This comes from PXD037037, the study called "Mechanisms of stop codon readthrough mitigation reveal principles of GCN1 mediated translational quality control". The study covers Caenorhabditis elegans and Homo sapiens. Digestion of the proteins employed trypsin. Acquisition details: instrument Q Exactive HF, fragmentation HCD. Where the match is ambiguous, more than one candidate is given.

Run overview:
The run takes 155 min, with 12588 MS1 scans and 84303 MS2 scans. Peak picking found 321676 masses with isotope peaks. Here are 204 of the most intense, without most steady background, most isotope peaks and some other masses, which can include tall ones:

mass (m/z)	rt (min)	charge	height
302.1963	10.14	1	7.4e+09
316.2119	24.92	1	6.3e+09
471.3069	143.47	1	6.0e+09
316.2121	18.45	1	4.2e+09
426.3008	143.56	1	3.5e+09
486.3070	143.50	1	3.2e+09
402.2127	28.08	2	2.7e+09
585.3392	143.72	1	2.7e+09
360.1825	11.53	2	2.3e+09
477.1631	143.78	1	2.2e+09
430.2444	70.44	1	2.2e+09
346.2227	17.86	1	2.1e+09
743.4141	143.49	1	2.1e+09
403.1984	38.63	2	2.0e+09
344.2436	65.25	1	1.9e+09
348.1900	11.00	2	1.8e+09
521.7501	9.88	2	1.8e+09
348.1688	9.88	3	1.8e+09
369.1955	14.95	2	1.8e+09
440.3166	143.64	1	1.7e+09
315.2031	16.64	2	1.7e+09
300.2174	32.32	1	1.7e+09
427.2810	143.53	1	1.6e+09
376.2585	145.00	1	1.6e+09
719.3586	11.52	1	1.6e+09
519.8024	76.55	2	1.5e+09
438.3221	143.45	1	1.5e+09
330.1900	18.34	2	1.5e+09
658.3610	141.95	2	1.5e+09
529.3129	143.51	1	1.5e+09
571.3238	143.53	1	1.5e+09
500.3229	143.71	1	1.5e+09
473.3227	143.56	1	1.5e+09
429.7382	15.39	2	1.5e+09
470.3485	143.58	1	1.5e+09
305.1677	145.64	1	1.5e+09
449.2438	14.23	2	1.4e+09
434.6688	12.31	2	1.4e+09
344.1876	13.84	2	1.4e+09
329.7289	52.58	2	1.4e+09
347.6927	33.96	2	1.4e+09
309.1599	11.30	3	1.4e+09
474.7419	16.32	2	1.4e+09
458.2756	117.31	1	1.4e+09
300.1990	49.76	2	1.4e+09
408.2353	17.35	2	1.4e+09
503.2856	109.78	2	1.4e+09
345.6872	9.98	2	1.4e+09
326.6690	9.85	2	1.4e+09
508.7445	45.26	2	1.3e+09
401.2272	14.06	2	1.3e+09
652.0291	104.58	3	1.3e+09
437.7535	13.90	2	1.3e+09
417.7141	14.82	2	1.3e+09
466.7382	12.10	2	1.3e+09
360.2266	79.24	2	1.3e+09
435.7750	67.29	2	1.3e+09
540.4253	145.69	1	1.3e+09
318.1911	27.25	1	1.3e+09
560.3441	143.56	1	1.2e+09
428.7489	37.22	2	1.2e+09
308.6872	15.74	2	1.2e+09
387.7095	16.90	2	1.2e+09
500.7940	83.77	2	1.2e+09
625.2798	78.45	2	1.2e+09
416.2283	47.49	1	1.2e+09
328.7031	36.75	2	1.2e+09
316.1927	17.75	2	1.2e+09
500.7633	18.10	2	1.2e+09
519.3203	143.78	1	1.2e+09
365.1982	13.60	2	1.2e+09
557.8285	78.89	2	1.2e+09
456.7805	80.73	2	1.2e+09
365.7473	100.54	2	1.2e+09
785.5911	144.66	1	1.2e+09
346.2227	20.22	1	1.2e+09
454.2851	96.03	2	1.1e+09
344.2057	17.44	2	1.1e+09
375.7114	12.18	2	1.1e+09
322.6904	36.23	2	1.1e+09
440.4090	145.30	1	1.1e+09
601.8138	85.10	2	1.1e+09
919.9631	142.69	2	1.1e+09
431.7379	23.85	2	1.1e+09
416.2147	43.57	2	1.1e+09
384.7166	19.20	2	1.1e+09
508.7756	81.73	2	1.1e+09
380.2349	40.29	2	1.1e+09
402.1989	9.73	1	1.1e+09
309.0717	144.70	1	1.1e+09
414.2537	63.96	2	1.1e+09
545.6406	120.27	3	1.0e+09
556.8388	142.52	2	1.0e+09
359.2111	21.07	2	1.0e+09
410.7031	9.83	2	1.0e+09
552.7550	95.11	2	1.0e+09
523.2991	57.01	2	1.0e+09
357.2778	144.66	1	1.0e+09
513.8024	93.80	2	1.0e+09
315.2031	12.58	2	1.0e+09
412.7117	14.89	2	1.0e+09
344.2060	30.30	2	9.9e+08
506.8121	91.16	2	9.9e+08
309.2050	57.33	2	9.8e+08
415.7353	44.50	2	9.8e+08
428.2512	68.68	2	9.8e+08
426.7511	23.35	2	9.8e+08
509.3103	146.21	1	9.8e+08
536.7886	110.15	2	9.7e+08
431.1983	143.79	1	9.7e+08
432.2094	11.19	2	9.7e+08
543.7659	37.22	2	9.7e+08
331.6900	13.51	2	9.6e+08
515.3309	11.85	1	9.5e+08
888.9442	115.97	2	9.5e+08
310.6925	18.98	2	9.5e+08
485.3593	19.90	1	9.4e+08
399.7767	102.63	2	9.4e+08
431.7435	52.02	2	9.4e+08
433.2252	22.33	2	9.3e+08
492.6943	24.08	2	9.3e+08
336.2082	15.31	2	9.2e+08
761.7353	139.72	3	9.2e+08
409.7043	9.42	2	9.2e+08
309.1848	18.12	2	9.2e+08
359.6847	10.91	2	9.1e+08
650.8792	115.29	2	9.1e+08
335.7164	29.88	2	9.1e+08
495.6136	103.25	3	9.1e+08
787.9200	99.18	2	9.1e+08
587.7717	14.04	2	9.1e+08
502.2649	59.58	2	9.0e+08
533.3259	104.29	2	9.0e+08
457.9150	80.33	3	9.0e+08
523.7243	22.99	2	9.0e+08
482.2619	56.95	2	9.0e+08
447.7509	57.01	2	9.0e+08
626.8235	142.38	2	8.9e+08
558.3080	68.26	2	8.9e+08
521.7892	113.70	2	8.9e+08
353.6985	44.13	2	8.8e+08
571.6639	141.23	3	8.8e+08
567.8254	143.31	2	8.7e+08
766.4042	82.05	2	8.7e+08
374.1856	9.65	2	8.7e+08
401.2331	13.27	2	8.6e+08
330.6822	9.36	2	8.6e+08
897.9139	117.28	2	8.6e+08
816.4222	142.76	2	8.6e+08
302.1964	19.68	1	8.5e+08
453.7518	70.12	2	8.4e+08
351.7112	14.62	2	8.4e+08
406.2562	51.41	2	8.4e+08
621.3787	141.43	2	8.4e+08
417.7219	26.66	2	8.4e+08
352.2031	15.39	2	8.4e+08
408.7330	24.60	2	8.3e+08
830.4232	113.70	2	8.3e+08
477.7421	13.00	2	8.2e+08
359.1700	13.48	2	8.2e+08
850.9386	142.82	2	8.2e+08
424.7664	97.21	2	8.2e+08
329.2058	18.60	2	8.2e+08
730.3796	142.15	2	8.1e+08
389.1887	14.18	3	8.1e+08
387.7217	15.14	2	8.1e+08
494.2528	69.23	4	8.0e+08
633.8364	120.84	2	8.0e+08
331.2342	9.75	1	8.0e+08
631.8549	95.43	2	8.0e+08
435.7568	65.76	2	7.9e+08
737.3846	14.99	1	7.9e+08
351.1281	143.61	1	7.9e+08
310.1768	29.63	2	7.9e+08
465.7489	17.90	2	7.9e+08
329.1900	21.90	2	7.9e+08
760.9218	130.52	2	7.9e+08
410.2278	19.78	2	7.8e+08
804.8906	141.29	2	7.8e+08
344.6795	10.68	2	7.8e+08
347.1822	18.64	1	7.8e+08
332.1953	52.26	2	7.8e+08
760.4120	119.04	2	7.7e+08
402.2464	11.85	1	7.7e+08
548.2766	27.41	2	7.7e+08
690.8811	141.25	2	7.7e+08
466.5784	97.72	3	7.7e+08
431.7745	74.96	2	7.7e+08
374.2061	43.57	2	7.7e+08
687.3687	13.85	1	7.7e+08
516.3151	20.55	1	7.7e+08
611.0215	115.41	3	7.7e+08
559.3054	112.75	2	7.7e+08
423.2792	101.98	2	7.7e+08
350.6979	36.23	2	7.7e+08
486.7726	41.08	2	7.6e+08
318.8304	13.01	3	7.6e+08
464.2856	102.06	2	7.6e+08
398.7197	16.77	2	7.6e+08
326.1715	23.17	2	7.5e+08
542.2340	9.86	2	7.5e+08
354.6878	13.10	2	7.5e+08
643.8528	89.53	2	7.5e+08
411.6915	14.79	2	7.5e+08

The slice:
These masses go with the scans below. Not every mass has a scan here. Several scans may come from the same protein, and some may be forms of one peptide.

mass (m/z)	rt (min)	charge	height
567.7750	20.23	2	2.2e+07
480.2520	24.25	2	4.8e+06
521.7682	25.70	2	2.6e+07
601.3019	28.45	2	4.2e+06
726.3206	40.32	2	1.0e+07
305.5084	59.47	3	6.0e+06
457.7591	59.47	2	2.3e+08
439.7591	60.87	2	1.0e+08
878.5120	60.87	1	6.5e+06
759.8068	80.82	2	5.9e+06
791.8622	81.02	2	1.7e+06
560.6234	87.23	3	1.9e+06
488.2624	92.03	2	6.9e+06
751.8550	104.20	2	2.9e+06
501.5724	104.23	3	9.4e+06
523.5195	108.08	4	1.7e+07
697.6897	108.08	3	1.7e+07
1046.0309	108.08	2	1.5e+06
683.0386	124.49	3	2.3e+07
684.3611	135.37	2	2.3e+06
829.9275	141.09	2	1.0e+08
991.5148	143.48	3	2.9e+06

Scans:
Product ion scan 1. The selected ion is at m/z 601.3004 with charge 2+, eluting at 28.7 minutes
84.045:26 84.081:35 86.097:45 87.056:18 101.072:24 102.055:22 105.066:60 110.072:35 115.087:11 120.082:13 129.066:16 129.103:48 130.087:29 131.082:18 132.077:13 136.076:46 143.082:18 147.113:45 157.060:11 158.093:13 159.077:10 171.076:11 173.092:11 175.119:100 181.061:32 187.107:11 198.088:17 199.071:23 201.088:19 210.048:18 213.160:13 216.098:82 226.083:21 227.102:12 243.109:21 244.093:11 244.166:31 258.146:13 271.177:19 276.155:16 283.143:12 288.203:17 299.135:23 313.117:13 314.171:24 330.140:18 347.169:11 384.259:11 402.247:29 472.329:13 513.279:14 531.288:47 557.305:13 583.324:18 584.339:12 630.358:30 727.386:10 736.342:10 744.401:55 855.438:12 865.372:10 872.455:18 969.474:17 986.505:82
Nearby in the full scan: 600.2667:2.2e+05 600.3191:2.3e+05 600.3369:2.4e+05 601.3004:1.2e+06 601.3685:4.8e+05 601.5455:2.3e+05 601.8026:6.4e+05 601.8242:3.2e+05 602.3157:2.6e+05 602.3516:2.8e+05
Rank 1: SQNQNVENLR
Certainty: very strong, 99%
Could also be: none
Source protein: Putative endoplasmic reticulum metallopeptidase 1-B (C44B7.11, Q18600)
Labelled peaks:
84.045: imm. E-H2O
86.097: imm. L/I
87.056: imm. N
101.072: imm. Q
102.055: imm. E
158.093: y1-NH3+
175.119: y1+
198.088: b2-H2O+
199.071: b2-NH3+
216.098: b2+
226.083: internal-EN-H2O
243.109: internal-QN
244.093: internal-EN
271.177: y2-NH3+
288.203: y2+
313.117: b3-NH3+
330.140: b3+
402.247: y3+
513.279: y4-H2O+
531.288: y4+
630.358: y5+
744.401: y6+
855.438: y7-NH3+
872.455: y7+
969.474: y8-NH3+
986.505: y8+

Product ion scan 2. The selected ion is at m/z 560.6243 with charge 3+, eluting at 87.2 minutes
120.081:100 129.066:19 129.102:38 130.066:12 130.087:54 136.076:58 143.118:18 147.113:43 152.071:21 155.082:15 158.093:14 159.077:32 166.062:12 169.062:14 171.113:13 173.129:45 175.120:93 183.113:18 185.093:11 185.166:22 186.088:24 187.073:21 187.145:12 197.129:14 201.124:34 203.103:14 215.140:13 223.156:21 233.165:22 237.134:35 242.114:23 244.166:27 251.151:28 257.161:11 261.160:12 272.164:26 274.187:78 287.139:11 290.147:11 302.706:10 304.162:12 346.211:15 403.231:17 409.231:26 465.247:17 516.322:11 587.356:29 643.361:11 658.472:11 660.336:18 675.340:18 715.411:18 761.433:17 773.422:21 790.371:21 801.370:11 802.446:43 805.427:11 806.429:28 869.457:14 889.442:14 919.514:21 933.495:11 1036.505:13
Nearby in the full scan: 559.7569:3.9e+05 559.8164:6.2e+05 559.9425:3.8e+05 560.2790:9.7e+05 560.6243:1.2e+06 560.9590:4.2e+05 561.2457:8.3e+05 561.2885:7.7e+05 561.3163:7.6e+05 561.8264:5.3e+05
Rank 1: TTGITGLFVN[Deamidated]EHPHR
Certainty: very strong, 99%
Could also be: none
Source protein: Probable NADH dehydrogenase [ubiquinone] 1 alpha subcomplex subunit 5 (ndua-5, Q18359)
Labelled peaks:
120.081: imm. F
158.093: y1-NH3+
175.120: y1+
185.093: b2-H2O+
203.103: b2+
242.114: b3-H2O+
272.164: internal-TGI
409.231: y3+
675.340: y5+
773.422: b8-H2O+
790.371: y6+
889.442: y7+
1036.505: y8+

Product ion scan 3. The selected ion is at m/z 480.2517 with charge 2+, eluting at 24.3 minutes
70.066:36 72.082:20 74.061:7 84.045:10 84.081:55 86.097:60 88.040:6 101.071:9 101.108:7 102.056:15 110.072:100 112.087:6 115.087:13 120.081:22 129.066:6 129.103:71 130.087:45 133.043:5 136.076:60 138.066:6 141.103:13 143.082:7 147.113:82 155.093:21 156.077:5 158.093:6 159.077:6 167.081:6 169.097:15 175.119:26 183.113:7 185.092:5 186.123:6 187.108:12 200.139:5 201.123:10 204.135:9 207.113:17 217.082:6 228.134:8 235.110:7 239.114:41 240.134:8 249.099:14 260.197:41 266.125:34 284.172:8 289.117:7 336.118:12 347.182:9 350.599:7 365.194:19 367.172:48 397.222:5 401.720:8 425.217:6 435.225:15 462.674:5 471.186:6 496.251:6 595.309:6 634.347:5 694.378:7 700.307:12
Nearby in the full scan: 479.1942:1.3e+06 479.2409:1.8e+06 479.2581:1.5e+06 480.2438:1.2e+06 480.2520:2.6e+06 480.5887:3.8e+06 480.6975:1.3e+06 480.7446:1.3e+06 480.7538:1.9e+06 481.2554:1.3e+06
Rank 1: HQVYGDLK
Certainty: very strong, 99%
Could also be: none
Source protein: Mitochondrial Ribosomal Protein, Large (mrpl-39, Q4W5T0)
Labelled peaks:
72.082: imm. V
84.045: imm. Q-NH3
84.081: imm. K-NH3
86.097: imm. L/I
88.040: imm. D
101.071: imm. Q
101.108: imm. K
110.072: imm. H
129.103: y1-H2O+
130.087: y1-NH3+
136.076: imm. Y
147.113: y1+
200.139: internal-QV-CO
228.134: internal-QV
249.099: b2-NH3+
260.197: y2+
266.125: b2+
336.118: internal-YGD
347.182: b3-H2O+
365.194: b3+
595.309: y5+
694.378: y6+
700.307: b6+

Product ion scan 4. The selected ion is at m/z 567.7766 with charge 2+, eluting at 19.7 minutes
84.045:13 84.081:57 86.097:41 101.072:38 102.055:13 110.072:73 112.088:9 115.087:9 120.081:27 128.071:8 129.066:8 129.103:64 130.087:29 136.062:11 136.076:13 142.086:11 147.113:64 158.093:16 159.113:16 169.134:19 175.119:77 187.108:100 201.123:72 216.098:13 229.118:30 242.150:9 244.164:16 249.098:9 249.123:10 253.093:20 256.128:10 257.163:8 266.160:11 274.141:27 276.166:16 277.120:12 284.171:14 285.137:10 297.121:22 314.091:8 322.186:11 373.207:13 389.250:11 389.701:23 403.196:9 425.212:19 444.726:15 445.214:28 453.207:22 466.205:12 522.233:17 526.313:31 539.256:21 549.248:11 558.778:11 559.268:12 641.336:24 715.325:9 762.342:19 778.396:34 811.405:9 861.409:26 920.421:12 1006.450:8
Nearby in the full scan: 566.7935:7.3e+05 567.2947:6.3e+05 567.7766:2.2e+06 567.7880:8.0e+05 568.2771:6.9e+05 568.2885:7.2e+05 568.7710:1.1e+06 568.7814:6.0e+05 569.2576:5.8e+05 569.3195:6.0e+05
Rank 1: SK[Carboxymethyl]VSEDFHK
Certainty: weak, 55%
Could also be: none
Source protein: Probable NADH dehydrogenase [ubiquinone] 1 alpha subcomplex subunit 5 (ndua-5, Q18359), if the peptide is right
Labelled peaks:
84.045: imm. E-H2O
84.081: imm. K-NH3
102.055: imm. E
110.072: imm. H
120.081: imm. F
129.103: y1-H2O+
130.087: y1-NH3+
147.113: y1+
256.128: b2-H2O+
266.160: y2-H2O+
274.141: b2+
284.171: y2+
373.207: b3+
559.268: p-NH3++
762.342: y6+
861.409: y7+

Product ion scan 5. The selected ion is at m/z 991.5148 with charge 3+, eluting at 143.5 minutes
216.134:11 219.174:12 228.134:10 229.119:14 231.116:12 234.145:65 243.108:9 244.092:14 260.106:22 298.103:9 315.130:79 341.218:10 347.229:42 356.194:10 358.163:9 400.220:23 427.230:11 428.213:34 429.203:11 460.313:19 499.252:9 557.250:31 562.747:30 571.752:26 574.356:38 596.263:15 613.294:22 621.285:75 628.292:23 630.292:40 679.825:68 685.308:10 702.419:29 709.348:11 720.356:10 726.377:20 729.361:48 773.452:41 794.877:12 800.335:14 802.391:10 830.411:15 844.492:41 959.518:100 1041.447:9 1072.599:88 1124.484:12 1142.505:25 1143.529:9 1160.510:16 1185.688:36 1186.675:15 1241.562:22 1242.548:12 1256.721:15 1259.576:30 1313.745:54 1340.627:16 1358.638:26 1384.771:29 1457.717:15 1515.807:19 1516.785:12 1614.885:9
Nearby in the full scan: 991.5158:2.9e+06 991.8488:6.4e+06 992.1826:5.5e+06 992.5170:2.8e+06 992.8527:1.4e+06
Rank 1: AQDIEAGDGTTTVVVMAGALLDAAQNLLSK
Certainty: very strong, 99%
Could also be: none
Source protein: T-complex protein 1 subunit delta (cct-4, P47208)
Labelled peaks:
216.134: y2-H2O+
228.134: internal-NL
229.119: internal-DI
231.116: internal-VM
234.145: y2+
243.108: internal-QN
244.092: internal-QD
260.106: internal-MAG
298.103: b3-NH3+
315.130: b3+
341.218: internal-NLL
347.229: y3+
356.194: internal-QNL
358.163: internal-DIE
400.220: a4+
427.230: internal-AQNL
428.213: b4+
460.313: y4+
557.250: b5+
574.356: y5+
628.292: b6+
685.308: b7+
702.419: y6+
773.452: y7+
800.335: b8+
844.492: y8+
959.518: y9+
1041.447: b11-H2O+
1072.599: y10+
1142.505: b12-H2O+
1160.510: b12+
1185.688: y11+
1241.562: b13-H2O+
1242.548: b13-NH3+
1256.721: y12+
1259.576: b13+
1313.745: y13+
1340.627: b14-H2O+
1358.638: b14+
1384.771: y14+
1457.717: b15+
1515.807: y15+
1614.885: y16+

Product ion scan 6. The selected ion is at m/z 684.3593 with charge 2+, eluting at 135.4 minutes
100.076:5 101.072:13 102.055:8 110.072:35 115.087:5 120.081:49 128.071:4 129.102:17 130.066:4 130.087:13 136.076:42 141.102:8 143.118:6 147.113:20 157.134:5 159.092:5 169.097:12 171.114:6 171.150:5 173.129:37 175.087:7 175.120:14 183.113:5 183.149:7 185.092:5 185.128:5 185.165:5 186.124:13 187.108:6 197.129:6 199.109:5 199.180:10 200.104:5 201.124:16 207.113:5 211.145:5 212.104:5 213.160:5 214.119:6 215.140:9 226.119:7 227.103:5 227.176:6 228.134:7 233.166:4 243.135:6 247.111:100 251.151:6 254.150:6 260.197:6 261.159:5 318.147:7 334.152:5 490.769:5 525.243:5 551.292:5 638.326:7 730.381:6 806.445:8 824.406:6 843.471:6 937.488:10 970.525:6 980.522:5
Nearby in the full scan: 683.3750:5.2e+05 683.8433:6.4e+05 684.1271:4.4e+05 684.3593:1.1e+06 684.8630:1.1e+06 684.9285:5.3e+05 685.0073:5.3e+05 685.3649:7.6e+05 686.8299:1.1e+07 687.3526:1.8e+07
Rank 1: VVSQHSWLLAPM
Certainty: strong, 95%
Could also be: none
Source protein: T-complex protein 1 subunit delta (cct-4, P47208)
Labelled peaks:
101.072: imm. Q
110.072: imm. H
159.092: imm. W
171.150: a2+
247.111: y2+
318.147: y3+
551.292: b5+
638.326: b6+
824.406: b7+
937.488: b8+

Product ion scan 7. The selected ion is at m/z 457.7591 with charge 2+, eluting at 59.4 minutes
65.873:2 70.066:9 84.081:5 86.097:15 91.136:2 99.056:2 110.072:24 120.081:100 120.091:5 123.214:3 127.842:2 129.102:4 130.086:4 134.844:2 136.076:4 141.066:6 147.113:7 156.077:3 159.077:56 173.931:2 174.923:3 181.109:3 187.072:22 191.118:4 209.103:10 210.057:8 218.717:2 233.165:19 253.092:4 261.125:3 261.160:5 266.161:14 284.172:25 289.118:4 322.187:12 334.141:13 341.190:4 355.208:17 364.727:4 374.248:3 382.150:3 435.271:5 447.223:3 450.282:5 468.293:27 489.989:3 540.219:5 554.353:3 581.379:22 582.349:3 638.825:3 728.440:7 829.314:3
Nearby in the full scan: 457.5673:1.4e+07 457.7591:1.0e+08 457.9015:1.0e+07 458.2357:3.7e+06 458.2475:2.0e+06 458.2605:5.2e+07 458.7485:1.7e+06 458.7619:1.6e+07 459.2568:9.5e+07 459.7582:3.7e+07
Rank 1: DAFILAHK
Certainty: very strong, 99%
Could also be: none
Source protein: Translocon-associated protein subunit beta (trap-2, Q22169)
Labelled peaks:
84.081: imm. K-NH3
86.097: imm. L/I
110.072: imm. H
120.081: imm. F
129.102: y1-H2O+
130.086: y1-NH3+
147.113: y1+
159.077: a2+
181.109: internal-AH-CO
187.072: b2+
209.103: internal-AH
233.165: internal-FI-CO
261.160: internal-FI
266.161: y2-H2O+
284.172: y2+
322.187: internal-LAH
334.141: b3+
355.208: y3+
364.727: y6++
435.271: internal-ILAH
447.223: b4+
450.282: y4-H2O+
468.293: y4+
581.379: y5+
728.440: y6+

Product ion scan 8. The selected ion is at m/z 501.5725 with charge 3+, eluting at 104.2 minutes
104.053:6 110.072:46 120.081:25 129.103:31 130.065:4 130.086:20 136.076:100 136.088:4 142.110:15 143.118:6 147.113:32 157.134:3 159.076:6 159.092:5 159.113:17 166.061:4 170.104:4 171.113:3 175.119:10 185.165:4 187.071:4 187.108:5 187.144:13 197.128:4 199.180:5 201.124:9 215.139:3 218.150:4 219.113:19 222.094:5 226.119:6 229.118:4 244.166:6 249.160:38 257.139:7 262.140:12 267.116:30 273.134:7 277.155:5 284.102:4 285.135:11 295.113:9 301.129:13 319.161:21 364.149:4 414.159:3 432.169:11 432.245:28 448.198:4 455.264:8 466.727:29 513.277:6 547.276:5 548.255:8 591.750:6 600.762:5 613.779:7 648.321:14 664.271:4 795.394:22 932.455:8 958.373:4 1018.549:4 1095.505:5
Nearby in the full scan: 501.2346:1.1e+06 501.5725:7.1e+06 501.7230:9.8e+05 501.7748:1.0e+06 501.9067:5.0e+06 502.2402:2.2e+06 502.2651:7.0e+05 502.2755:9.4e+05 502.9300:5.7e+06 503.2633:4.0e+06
Rank 1: LYMYHFTDIGDK
Certainty: very strong, 99%
Could also be: none
Source protein: Lipase maturation factor (CELE_K11G12.6, Q2L6Y0)
Labelled peaks:
104.053: imm. M
110.072: imm. H
120.081: imm. F
129.103: y1-H2O+
130.086: y1-NH3+
136.076: imm. Y
143.118: internal-IG-CO
147.113: y1+
171.113: internal-IG
201.124: internal-DI-CO
229.118: internal-DI
249.160: a2+
257.139: internal-HF-CO
262.140: y2+
267.116: internal-YM-CO
273.134: internal-YH-CO
277.155: b2+
285.135: internal-HF
295.113: internal-YM
301.129: internal-YH
319.161: y3+
364.149: internal-FTD
432.169: internal-MYH
432.245: y4+
448.198: internal-YHF
466.727: y8++
547.276: y5+
548.255: y9++
613.779: y10++
648.321: y6+
795.394: y7+
932.455: y8+
1095.505: y9+

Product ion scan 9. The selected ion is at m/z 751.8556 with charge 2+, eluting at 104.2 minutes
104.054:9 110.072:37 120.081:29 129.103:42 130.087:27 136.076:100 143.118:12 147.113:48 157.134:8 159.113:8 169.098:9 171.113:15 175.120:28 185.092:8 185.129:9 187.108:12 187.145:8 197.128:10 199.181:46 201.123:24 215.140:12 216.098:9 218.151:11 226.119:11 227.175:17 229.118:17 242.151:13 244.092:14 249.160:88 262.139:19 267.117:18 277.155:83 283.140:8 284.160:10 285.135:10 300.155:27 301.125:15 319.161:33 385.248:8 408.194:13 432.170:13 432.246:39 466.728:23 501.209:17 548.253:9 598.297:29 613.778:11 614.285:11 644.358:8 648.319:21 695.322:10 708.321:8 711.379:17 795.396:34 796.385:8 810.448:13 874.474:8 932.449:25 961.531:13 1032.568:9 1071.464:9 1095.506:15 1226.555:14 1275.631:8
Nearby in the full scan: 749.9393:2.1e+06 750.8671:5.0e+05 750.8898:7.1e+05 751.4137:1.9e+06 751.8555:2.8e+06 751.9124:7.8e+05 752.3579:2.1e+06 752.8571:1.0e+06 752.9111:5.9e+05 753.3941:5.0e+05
Same neutral mass as scan 8, in a different charge state and at about the same time. Recurring here: that scan's y4+, y6+, y7+, y8+, y8++, y9+, y9++ and y10++.
Rank 1: LYMYHFTDIGDK
Certainty: very strong, 99%
Could also be: none
Source protein: Lipase maturation factor (CELE_K11G12.6, Q2L6Y0)
Labelled peaks:
104.054: imm. M
110.072: imm. H
120.081: imm. F
129.103: y1-H2O+
130.087: y1-NH3+
136.076: imm. Y
143.118: internal-IG-CO
147.113: y1+
171.113: internal-IG
201.123: internal-DI-CO
229.118: internal-DI
249.160: a2+
262.139: y2+
277.155: b2+
285.135: internal-HF
319.161: y3+
408.194: b3+
432.170: internal-MYH
432.246: y4+
466.728: y8++
501.209: internal-HFTD
548.253: y9++
613.778: y10++
614.285: y10++ M+1
648.319: y6+
695.322: y11++
708.321: b5+
795.396: y7+
932.449: y8+
1071.464: b8+
1095.506: y9+
1226.555: y10+

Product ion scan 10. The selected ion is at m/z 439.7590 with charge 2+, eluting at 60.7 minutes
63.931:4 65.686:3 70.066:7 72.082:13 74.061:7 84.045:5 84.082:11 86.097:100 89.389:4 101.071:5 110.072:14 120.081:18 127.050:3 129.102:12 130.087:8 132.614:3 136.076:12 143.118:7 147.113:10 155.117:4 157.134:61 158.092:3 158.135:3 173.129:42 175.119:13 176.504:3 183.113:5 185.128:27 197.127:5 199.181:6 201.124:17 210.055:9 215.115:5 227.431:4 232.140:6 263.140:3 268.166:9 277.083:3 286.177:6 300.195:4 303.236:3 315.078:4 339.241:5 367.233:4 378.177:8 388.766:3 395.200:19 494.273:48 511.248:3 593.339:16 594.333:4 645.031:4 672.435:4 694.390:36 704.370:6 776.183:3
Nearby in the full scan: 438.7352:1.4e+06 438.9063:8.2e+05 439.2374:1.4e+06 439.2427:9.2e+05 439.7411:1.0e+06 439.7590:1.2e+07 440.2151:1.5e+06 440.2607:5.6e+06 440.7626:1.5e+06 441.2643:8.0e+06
Rank 1: ALTVVYGR
Certainty: very strong, 99%
Could also be: none
Source protein: Probable NADH dehydrogenase [ubiquinone] 1 alpha subcomplex subunit 5 (ndua-5, Q18359)
Labelled peaks:
72.082: imm. V
74.061: imm. T
86.097: imm. L/I
136.076: imm. Y
157.134: a2+
158.092: y1-NH3+
173.129: internal-TV-CO
175.119: y1+
183.113: internal-TV-H2O
185.128: b2+
201.124: internal-TV
215.115: y2-NH3+
232.140: y2+
263.140: internal-VY
268.166: b3-H2O+
286.177: b3+
367.233: b4-H2O+
378.177: y3-NH3+
395.200: y3+
494.273: y4+
593.339: y5+
694.390: y6+

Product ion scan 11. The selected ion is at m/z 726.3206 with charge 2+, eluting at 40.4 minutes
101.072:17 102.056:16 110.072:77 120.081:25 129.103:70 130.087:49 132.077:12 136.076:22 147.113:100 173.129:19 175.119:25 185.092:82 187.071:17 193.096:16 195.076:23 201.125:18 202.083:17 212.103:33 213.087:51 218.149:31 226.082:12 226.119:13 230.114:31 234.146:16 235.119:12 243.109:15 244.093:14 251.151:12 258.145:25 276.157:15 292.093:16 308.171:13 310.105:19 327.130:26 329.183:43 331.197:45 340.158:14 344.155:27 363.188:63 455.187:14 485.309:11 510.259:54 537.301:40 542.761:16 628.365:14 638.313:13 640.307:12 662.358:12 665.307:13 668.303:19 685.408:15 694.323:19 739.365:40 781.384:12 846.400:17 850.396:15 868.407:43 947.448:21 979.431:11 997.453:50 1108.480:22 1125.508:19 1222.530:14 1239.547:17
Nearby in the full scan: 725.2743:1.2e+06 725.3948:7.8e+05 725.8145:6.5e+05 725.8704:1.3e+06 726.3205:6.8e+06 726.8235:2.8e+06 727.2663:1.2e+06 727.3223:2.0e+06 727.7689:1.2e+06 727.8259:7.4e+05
Rank 1: DPNQEETQFSEK
Certainty: very strong, 99%
Could also be: none
Source protein: Putative endoplasmic reticulum metallopeptidase 1-B (C44B7.11, Q18600)
Labelled peaks:
101.072: imm. Q
102.056: imm. E
120.081: imm. F
129.103: y1-H2O+
130.087: y1-NH3+
147.113: y1+
185.092: a2+
195.076: b2-H2O+
212.103: internal-PN
213.087: b2+
230.114: internal-TQ
243.109: internal-NQ
258.145: y2-H2O+
276.157: y2+
310.105: b3-NH3+
327.130: b3+
363.188: y3+
455.187: b4+
510.259: y4+
638.313: y5+
739.365: y6+
850.396: y7-H2O+
868.407: y7+
979.431: y8-H2O+
997.453: y8+
1108.480: y9-NH3+
1125.508: y9+
1222.530: y10-NH3+
1239.547: y10+

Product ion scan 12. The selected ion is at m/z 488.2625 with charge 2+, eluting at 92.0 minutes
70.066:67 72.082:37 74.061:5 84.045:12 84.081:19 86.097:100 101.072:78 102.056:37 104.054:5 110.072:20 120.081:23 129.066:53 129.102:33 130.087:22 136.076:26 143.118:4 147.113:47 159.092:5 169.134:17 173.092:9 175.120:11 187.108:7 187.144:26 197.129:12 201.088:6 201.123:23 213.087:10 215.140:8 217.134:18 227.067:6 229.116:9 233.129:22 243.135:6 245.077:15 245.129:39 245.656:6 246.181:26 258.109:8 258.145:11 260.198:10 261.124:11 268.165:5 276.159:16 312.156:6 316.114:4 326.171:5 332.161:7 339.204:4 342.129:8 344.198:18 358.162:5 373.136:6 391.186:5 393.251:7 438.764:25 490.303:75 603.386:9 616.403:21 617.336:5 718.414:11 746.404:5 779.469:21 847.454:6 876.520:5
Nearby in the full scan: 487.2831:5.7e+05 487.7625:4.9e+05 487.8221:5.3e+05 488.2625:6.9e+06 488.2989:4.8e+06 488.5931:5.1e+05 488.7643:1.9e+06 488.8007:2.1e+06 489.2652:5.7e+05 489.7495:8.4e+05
Rank 1: GAEDIPFVK
Certainty: very strong, 99%
Could also be: none
Source protein: Putative endoplasmic reticulum metallopeptidase 1-B (C44B7.11, Q18600)
Labelled peaks:
70.066: imm. P
72.082: imm. V
84.045: imm. E-H2O
84.081: imm. K-NH3
86.097: imm. L/I
101.072: a2+
102.056: imm. E
120.081: imm. F
129.066: b2+
129.102: y1-H2O+
130.087: y1-NH3+
147.113: y1+
173.092: internal-AE-CO
201.088: internal-AE
201.123: internal-DI-CO
217.134: internal-PF-CO
227.067: internal-ED-H2O
229.116: internal-DI
245.077: internal-ED
245.129: internal-PF
245.656: y4++
246.181: y2+
258.109: b3+
316.114: internal-AED
326.171: internal-DIP
344.198: internal-PFV
358.162: internal-EDI
373.136: b4+
393.251: y3+
490.303: y4+
603.386: y5+
718.414: y6+
847.454: y7+

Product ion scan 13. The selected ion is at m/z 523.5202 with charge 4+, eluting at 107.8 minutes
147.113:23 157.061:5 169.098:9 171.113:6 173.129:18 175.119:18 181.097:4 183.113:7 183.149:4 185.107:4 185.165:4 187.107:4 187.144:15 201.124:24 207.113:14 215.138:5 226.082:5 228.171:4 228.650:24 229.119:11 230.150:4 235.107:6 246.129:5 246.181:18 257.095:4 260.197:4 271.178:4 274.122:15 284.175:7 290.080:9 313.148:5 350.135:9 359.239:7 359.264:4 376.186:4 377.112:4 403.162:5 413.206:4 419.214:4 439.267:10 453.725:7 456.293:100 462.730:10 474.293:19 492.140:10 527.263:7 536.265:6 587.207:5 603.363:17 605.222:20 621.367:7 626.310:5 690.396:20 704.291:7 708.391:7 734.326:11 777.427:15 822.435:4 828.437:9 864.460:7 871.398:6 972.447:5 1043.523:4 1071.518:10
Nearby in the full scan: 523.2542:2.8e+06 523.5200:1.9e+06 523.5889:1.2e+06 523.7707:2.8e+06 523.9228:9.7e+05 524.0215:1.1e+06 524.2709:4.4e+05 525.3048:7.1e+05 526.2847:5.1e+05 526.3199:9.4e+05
Rank 1: VTIDDRHSFPTNSFDIVK
Certainty: very strong, 99%
Could also be: none
Source protein: Translocon-associated protein subunit beta (trap-2, Q22169)
Labelled peaks:
147.113: y1+
173.129: a2+
183.113: b2-H2O+
201.124: b2+
228.171: y2-H2O+
246.181: y2+
313.148: internal-PTN
350.135: internal-SFD
359.264: y3+
376.186: internal-FDI
419.214: b7++
453.725: b8-H2O++
462.730: b8++
474.293: y4+
527.263: b9-H2O++
536.265: b9++
626.310: b11-H2O++
708.391: y6+
822.435: y7+
1043.523: a9+
1071.518: b9+

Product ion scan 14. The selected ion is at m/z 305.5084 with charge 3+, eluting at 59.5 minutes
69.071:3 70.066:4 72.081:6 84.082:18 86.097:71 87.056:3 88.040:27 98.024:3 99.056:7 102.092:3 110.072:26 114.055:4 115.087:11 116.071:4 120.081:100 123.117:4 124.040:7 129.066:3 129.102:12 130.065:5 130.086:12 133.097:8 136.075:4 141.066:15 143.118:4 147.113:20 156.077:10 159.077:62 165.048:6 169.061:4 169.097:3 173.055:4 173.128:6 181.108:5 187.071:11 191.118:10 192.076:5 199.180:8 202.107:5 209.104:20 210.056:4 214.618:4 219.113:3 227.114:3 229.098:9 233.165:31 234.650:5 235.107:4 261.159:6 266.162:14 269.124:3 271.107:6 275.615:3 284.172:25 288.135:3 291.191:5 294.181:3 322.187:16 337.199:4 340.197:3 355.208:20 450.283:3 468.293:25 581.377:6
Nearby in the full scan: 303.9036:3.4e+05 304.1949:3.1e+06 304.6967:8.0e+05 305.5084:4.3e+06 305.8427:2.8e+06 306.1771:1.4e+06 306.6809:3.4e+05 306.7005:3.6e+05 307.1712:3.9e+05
Same neutral mass as scan 7, in a different charge state and at about the same time. The peaks in common include scan 7's b2+, y1+, y2+, y3+, y4+ and y5+.
Rank 1: DAFILAHK
Certainty: very strong, 99%
Could also be: none
Source protein: Translocon-associated protein subunit beta (trap-2, Q22169)
Labelled peaks:
84.082: imm. K-NH3
86.097: imm. L/I
88.040: a1+
110.072: imm. H
120.081: imm. F
129.102: y1-H2O+
130.086: y1-NH3+
147.113: y1+
159.077: a2+
169.061: b2-H2O+
181.108: internal-AH-CO
187.071: b2+
191.118: internal-AF-CO
209.104: internal-AH
219.113: internal-AF
233.165: internal-FI-CO
234.650: y4++
261.159: internal-FI
266.162: y2-H2O+
284.172: y2+
291.191: y5++
322.187: internal-LAH
337.199: y3-H2O+
355.208: y3+
450.283: y4-H2O+
468.293: y4+
581.377: y5+

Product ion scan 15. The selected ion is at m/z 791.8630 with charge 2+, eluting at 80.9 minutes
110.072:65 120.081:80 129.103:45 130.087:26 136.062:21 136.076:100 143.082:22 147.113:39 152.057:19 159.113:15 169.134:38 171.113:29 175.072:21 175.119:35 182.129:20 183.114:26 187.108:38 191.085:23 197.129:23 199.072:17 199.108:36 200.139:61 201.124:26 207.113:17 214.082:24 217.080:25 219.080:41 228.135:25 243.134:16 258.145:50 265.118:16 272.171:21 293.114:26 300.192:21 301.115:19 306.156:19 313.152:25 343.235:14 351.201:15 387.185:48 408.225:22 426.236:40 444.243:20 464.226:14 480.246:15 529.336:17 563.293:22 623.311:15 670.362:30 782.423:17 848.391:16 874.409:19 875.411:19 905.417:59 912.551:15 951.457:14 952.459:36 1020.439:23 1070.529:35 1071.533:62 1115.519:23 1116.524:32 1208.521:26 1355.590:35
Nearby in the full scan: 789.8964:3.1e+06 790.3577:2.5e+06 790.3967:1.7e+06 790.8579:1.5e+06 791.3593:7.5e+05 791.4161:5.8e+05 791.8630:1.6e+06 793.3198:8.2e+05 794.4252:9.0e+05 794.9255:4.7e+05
Rank 1: QVFSTDGPC[Carbamidomethyl]IN[Deamidated]STR
Certainty: moderate, 65%
Could also be: none
Source protein: Mitochondrial Ribosomal Protein, Large (mrpl-39, Q4W5T0), if the peptide is right
Labelled peaks:
120.081: imm. F
175.119: y1+
200.139: a2+
228.135: b2+
848.391: y7+
905.417: y8+
1020.439: y9+
1208.521: y11+
1355.590: y12+

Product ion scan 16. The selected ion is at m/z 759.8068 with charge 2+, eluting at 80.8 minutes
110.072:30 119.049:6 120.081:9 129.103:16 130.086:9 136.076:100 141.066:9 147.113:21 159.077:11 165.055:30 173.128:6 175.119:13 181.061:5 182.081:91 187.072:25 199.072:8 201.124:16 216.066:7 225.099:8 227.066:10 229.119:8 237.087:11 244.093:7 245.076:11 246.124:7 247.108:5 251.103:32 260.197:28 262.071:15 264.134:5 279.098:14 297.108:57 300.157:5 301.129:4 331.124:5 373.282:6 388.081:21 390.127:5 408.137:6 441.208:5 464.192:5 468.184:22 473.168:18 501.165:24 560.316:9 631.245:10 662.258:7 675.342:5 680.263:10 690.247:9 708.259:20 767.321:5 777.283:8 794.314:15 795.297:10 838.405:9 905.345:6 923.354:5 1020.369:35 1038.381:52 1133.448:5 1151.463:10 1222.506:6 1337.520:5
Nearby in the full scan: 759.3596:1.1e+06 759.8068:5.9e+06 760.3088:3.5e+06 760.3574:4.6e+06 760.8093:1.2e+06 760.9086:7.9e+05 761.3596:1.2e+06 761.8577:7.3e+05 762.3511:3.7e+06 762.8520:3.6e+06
Rank 1: EDYYHSQDIADY
Certainty: very strong, 99%
Could also be: none
Source protein: Translation initiation factor eIF2B subunit beta (eif-2bbeta, Q9XWD5)
Labelled peaks:
110.072: imm. H
136.076: imm. Y
159.077: internal-AD-CO
182.081: y1+
187.072: internal-AD
201.124: internal-DI-CO
225.099: internal-HS
227.066: b2-H2O+
229.119: internal-DI
244.093: internal-QD
245.076: b2+
279.098: y2-H2O+
297.108: y2+
300.157: internal-DIA
301.129: internal-YH
331.124: internal-SQD
390.127: b3-H2O+
408.137: b3+
464.192: internal-YYH
468.184: internal-HSQD
680.263: a5+
690.247: b5-H2O+
708.259: b5+
777.283: b6-H2O+
794.314: y7-NH3+
795.297: b6+
905.345: b7-H2O+
923.354: b7+
1020.369: b8-H2O+
1038.381: b8+
1133.448: b9-H2O+
1151.463: b9+
1222.506: b10+
1337.520: b11+

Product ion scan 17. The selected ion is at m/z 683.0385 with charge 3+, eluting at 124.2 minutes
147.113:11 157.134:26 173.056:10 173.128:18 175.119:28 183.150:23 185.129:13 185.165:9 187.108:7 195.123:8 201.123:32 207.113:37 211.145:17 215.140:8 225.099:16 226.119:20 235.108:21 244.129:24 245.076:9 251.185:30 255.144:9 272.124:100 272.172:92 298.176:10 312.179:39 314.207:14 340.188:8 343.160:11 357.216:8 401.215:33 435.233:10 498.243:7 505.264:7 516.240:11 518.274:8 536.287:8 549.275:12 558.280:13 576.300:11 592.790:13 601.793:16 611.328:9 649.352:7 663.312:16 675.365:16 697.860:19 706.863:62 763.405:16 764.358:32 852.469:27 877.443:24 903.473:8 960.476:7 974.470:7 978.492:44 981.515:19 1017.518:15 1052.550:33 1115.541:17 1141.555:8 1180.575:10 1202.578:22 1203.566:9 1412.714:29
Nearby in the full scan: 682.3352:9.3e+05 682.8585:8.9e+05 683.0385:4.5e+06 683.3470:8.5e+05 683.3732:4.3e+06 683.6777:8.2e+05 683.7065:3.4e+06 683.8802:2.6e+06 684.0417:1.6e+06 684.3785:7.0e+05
Rank 1: none found
Part of the spectrum fits: SLIAEGLALADHR/2 at m/z 683.38, with y1+ 175.119, b2+ 201.123, y2+ 312.179, b3+ 314.207, y4+ 498.243, y5+ 611.328, y8+ 852.469, y9+ 981.515, y10+ 1052.550

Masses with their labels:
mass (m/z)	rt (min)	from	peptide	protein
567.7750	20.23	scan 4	SK[Carboxymethyl]VSEDFHK (uncertain)	ndua-5, if the peptide is right
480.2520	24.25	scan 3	HQVYGDLK	mrpl-39
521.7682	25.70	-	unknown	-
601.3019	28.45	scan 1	SQNQNVENLR	C44B7.11
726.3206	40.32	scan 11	DPNQEETQFSEK	C44B7.11
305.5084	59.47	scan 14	DAFILAHK	trap-2
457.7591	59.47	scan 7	DAFILAHK	trap-2
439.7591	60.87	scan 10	ALTVVYGR	ndua-5
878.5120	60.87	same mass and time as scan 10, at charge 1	ALTVVYGR	ndua-5
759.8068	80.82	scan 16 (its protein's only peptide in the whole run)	EDYYHSQDIADY	eif-2bbeta (rests on one peptide)
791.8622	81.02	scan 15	QVFSTDGPC[Carbamidomethyl]IN[Deamidated]STR (uncertain)	mrpl-39, if the peptide is right
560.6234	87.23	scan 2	TTGITGLFVN[Deamidated]EHPHR	ndua-5
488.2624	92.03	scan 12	GAEDIPFVK	C44B7.11
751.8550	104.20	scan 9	LYMYHFTDIGDK	Lipase maturation factor (Q2L6Y0)
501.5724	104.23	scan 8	LYMYHFTDIGDK	Lipase maturation factor (Q2L6Y0)
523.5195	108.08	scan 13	VTIDDRHSFPTNSFDIVK	trap-2
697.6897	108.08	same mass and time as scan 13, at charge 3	VTIDDRHSFPTNSFDIVK	trap-2
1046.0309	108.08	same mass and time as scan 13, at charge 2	VTIDDRHSFPTNSFDIVK	trap-2
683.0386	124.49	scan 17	unknown	-
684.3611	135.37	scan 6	VVSQHSWLLAPM	cct-4
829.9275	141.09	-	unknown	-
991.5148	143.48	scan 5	AQDIEAGDGTTTVVVMAGALLDAAQNLLSK	cct-4

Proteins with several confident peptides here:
- Scans 1, 11 and 12: 3 peptides of Putative endoplasmic reticulum metallopeptidase 1-B (C44B7.11, Q18600). These scans cover residues 69-80, 119-128 and 692-700 of its 895 residues.
- Scans 2 and 10: 2 peptides of Probable NADH dehydrogenase [ubiquinone] 1 alpha subcomplex subunit 5 (ndua-5, Q18359). These scans cover residues 42-64 of its 150 residues. Scan 4 may belong here too.
- Scans 5 and 6: 2 peptides of T-complex protein 1 subunit delta (cct-4, P47208). These scans cover residues 96-125 and 174-185 of its 540 residues.
- Scans 7, 13 and 14: 2 peptides of Translocon-associated protein subunit beta (trap-2, Q22169). These scans cover residues 24-31 and 61-78 of its 188 residues.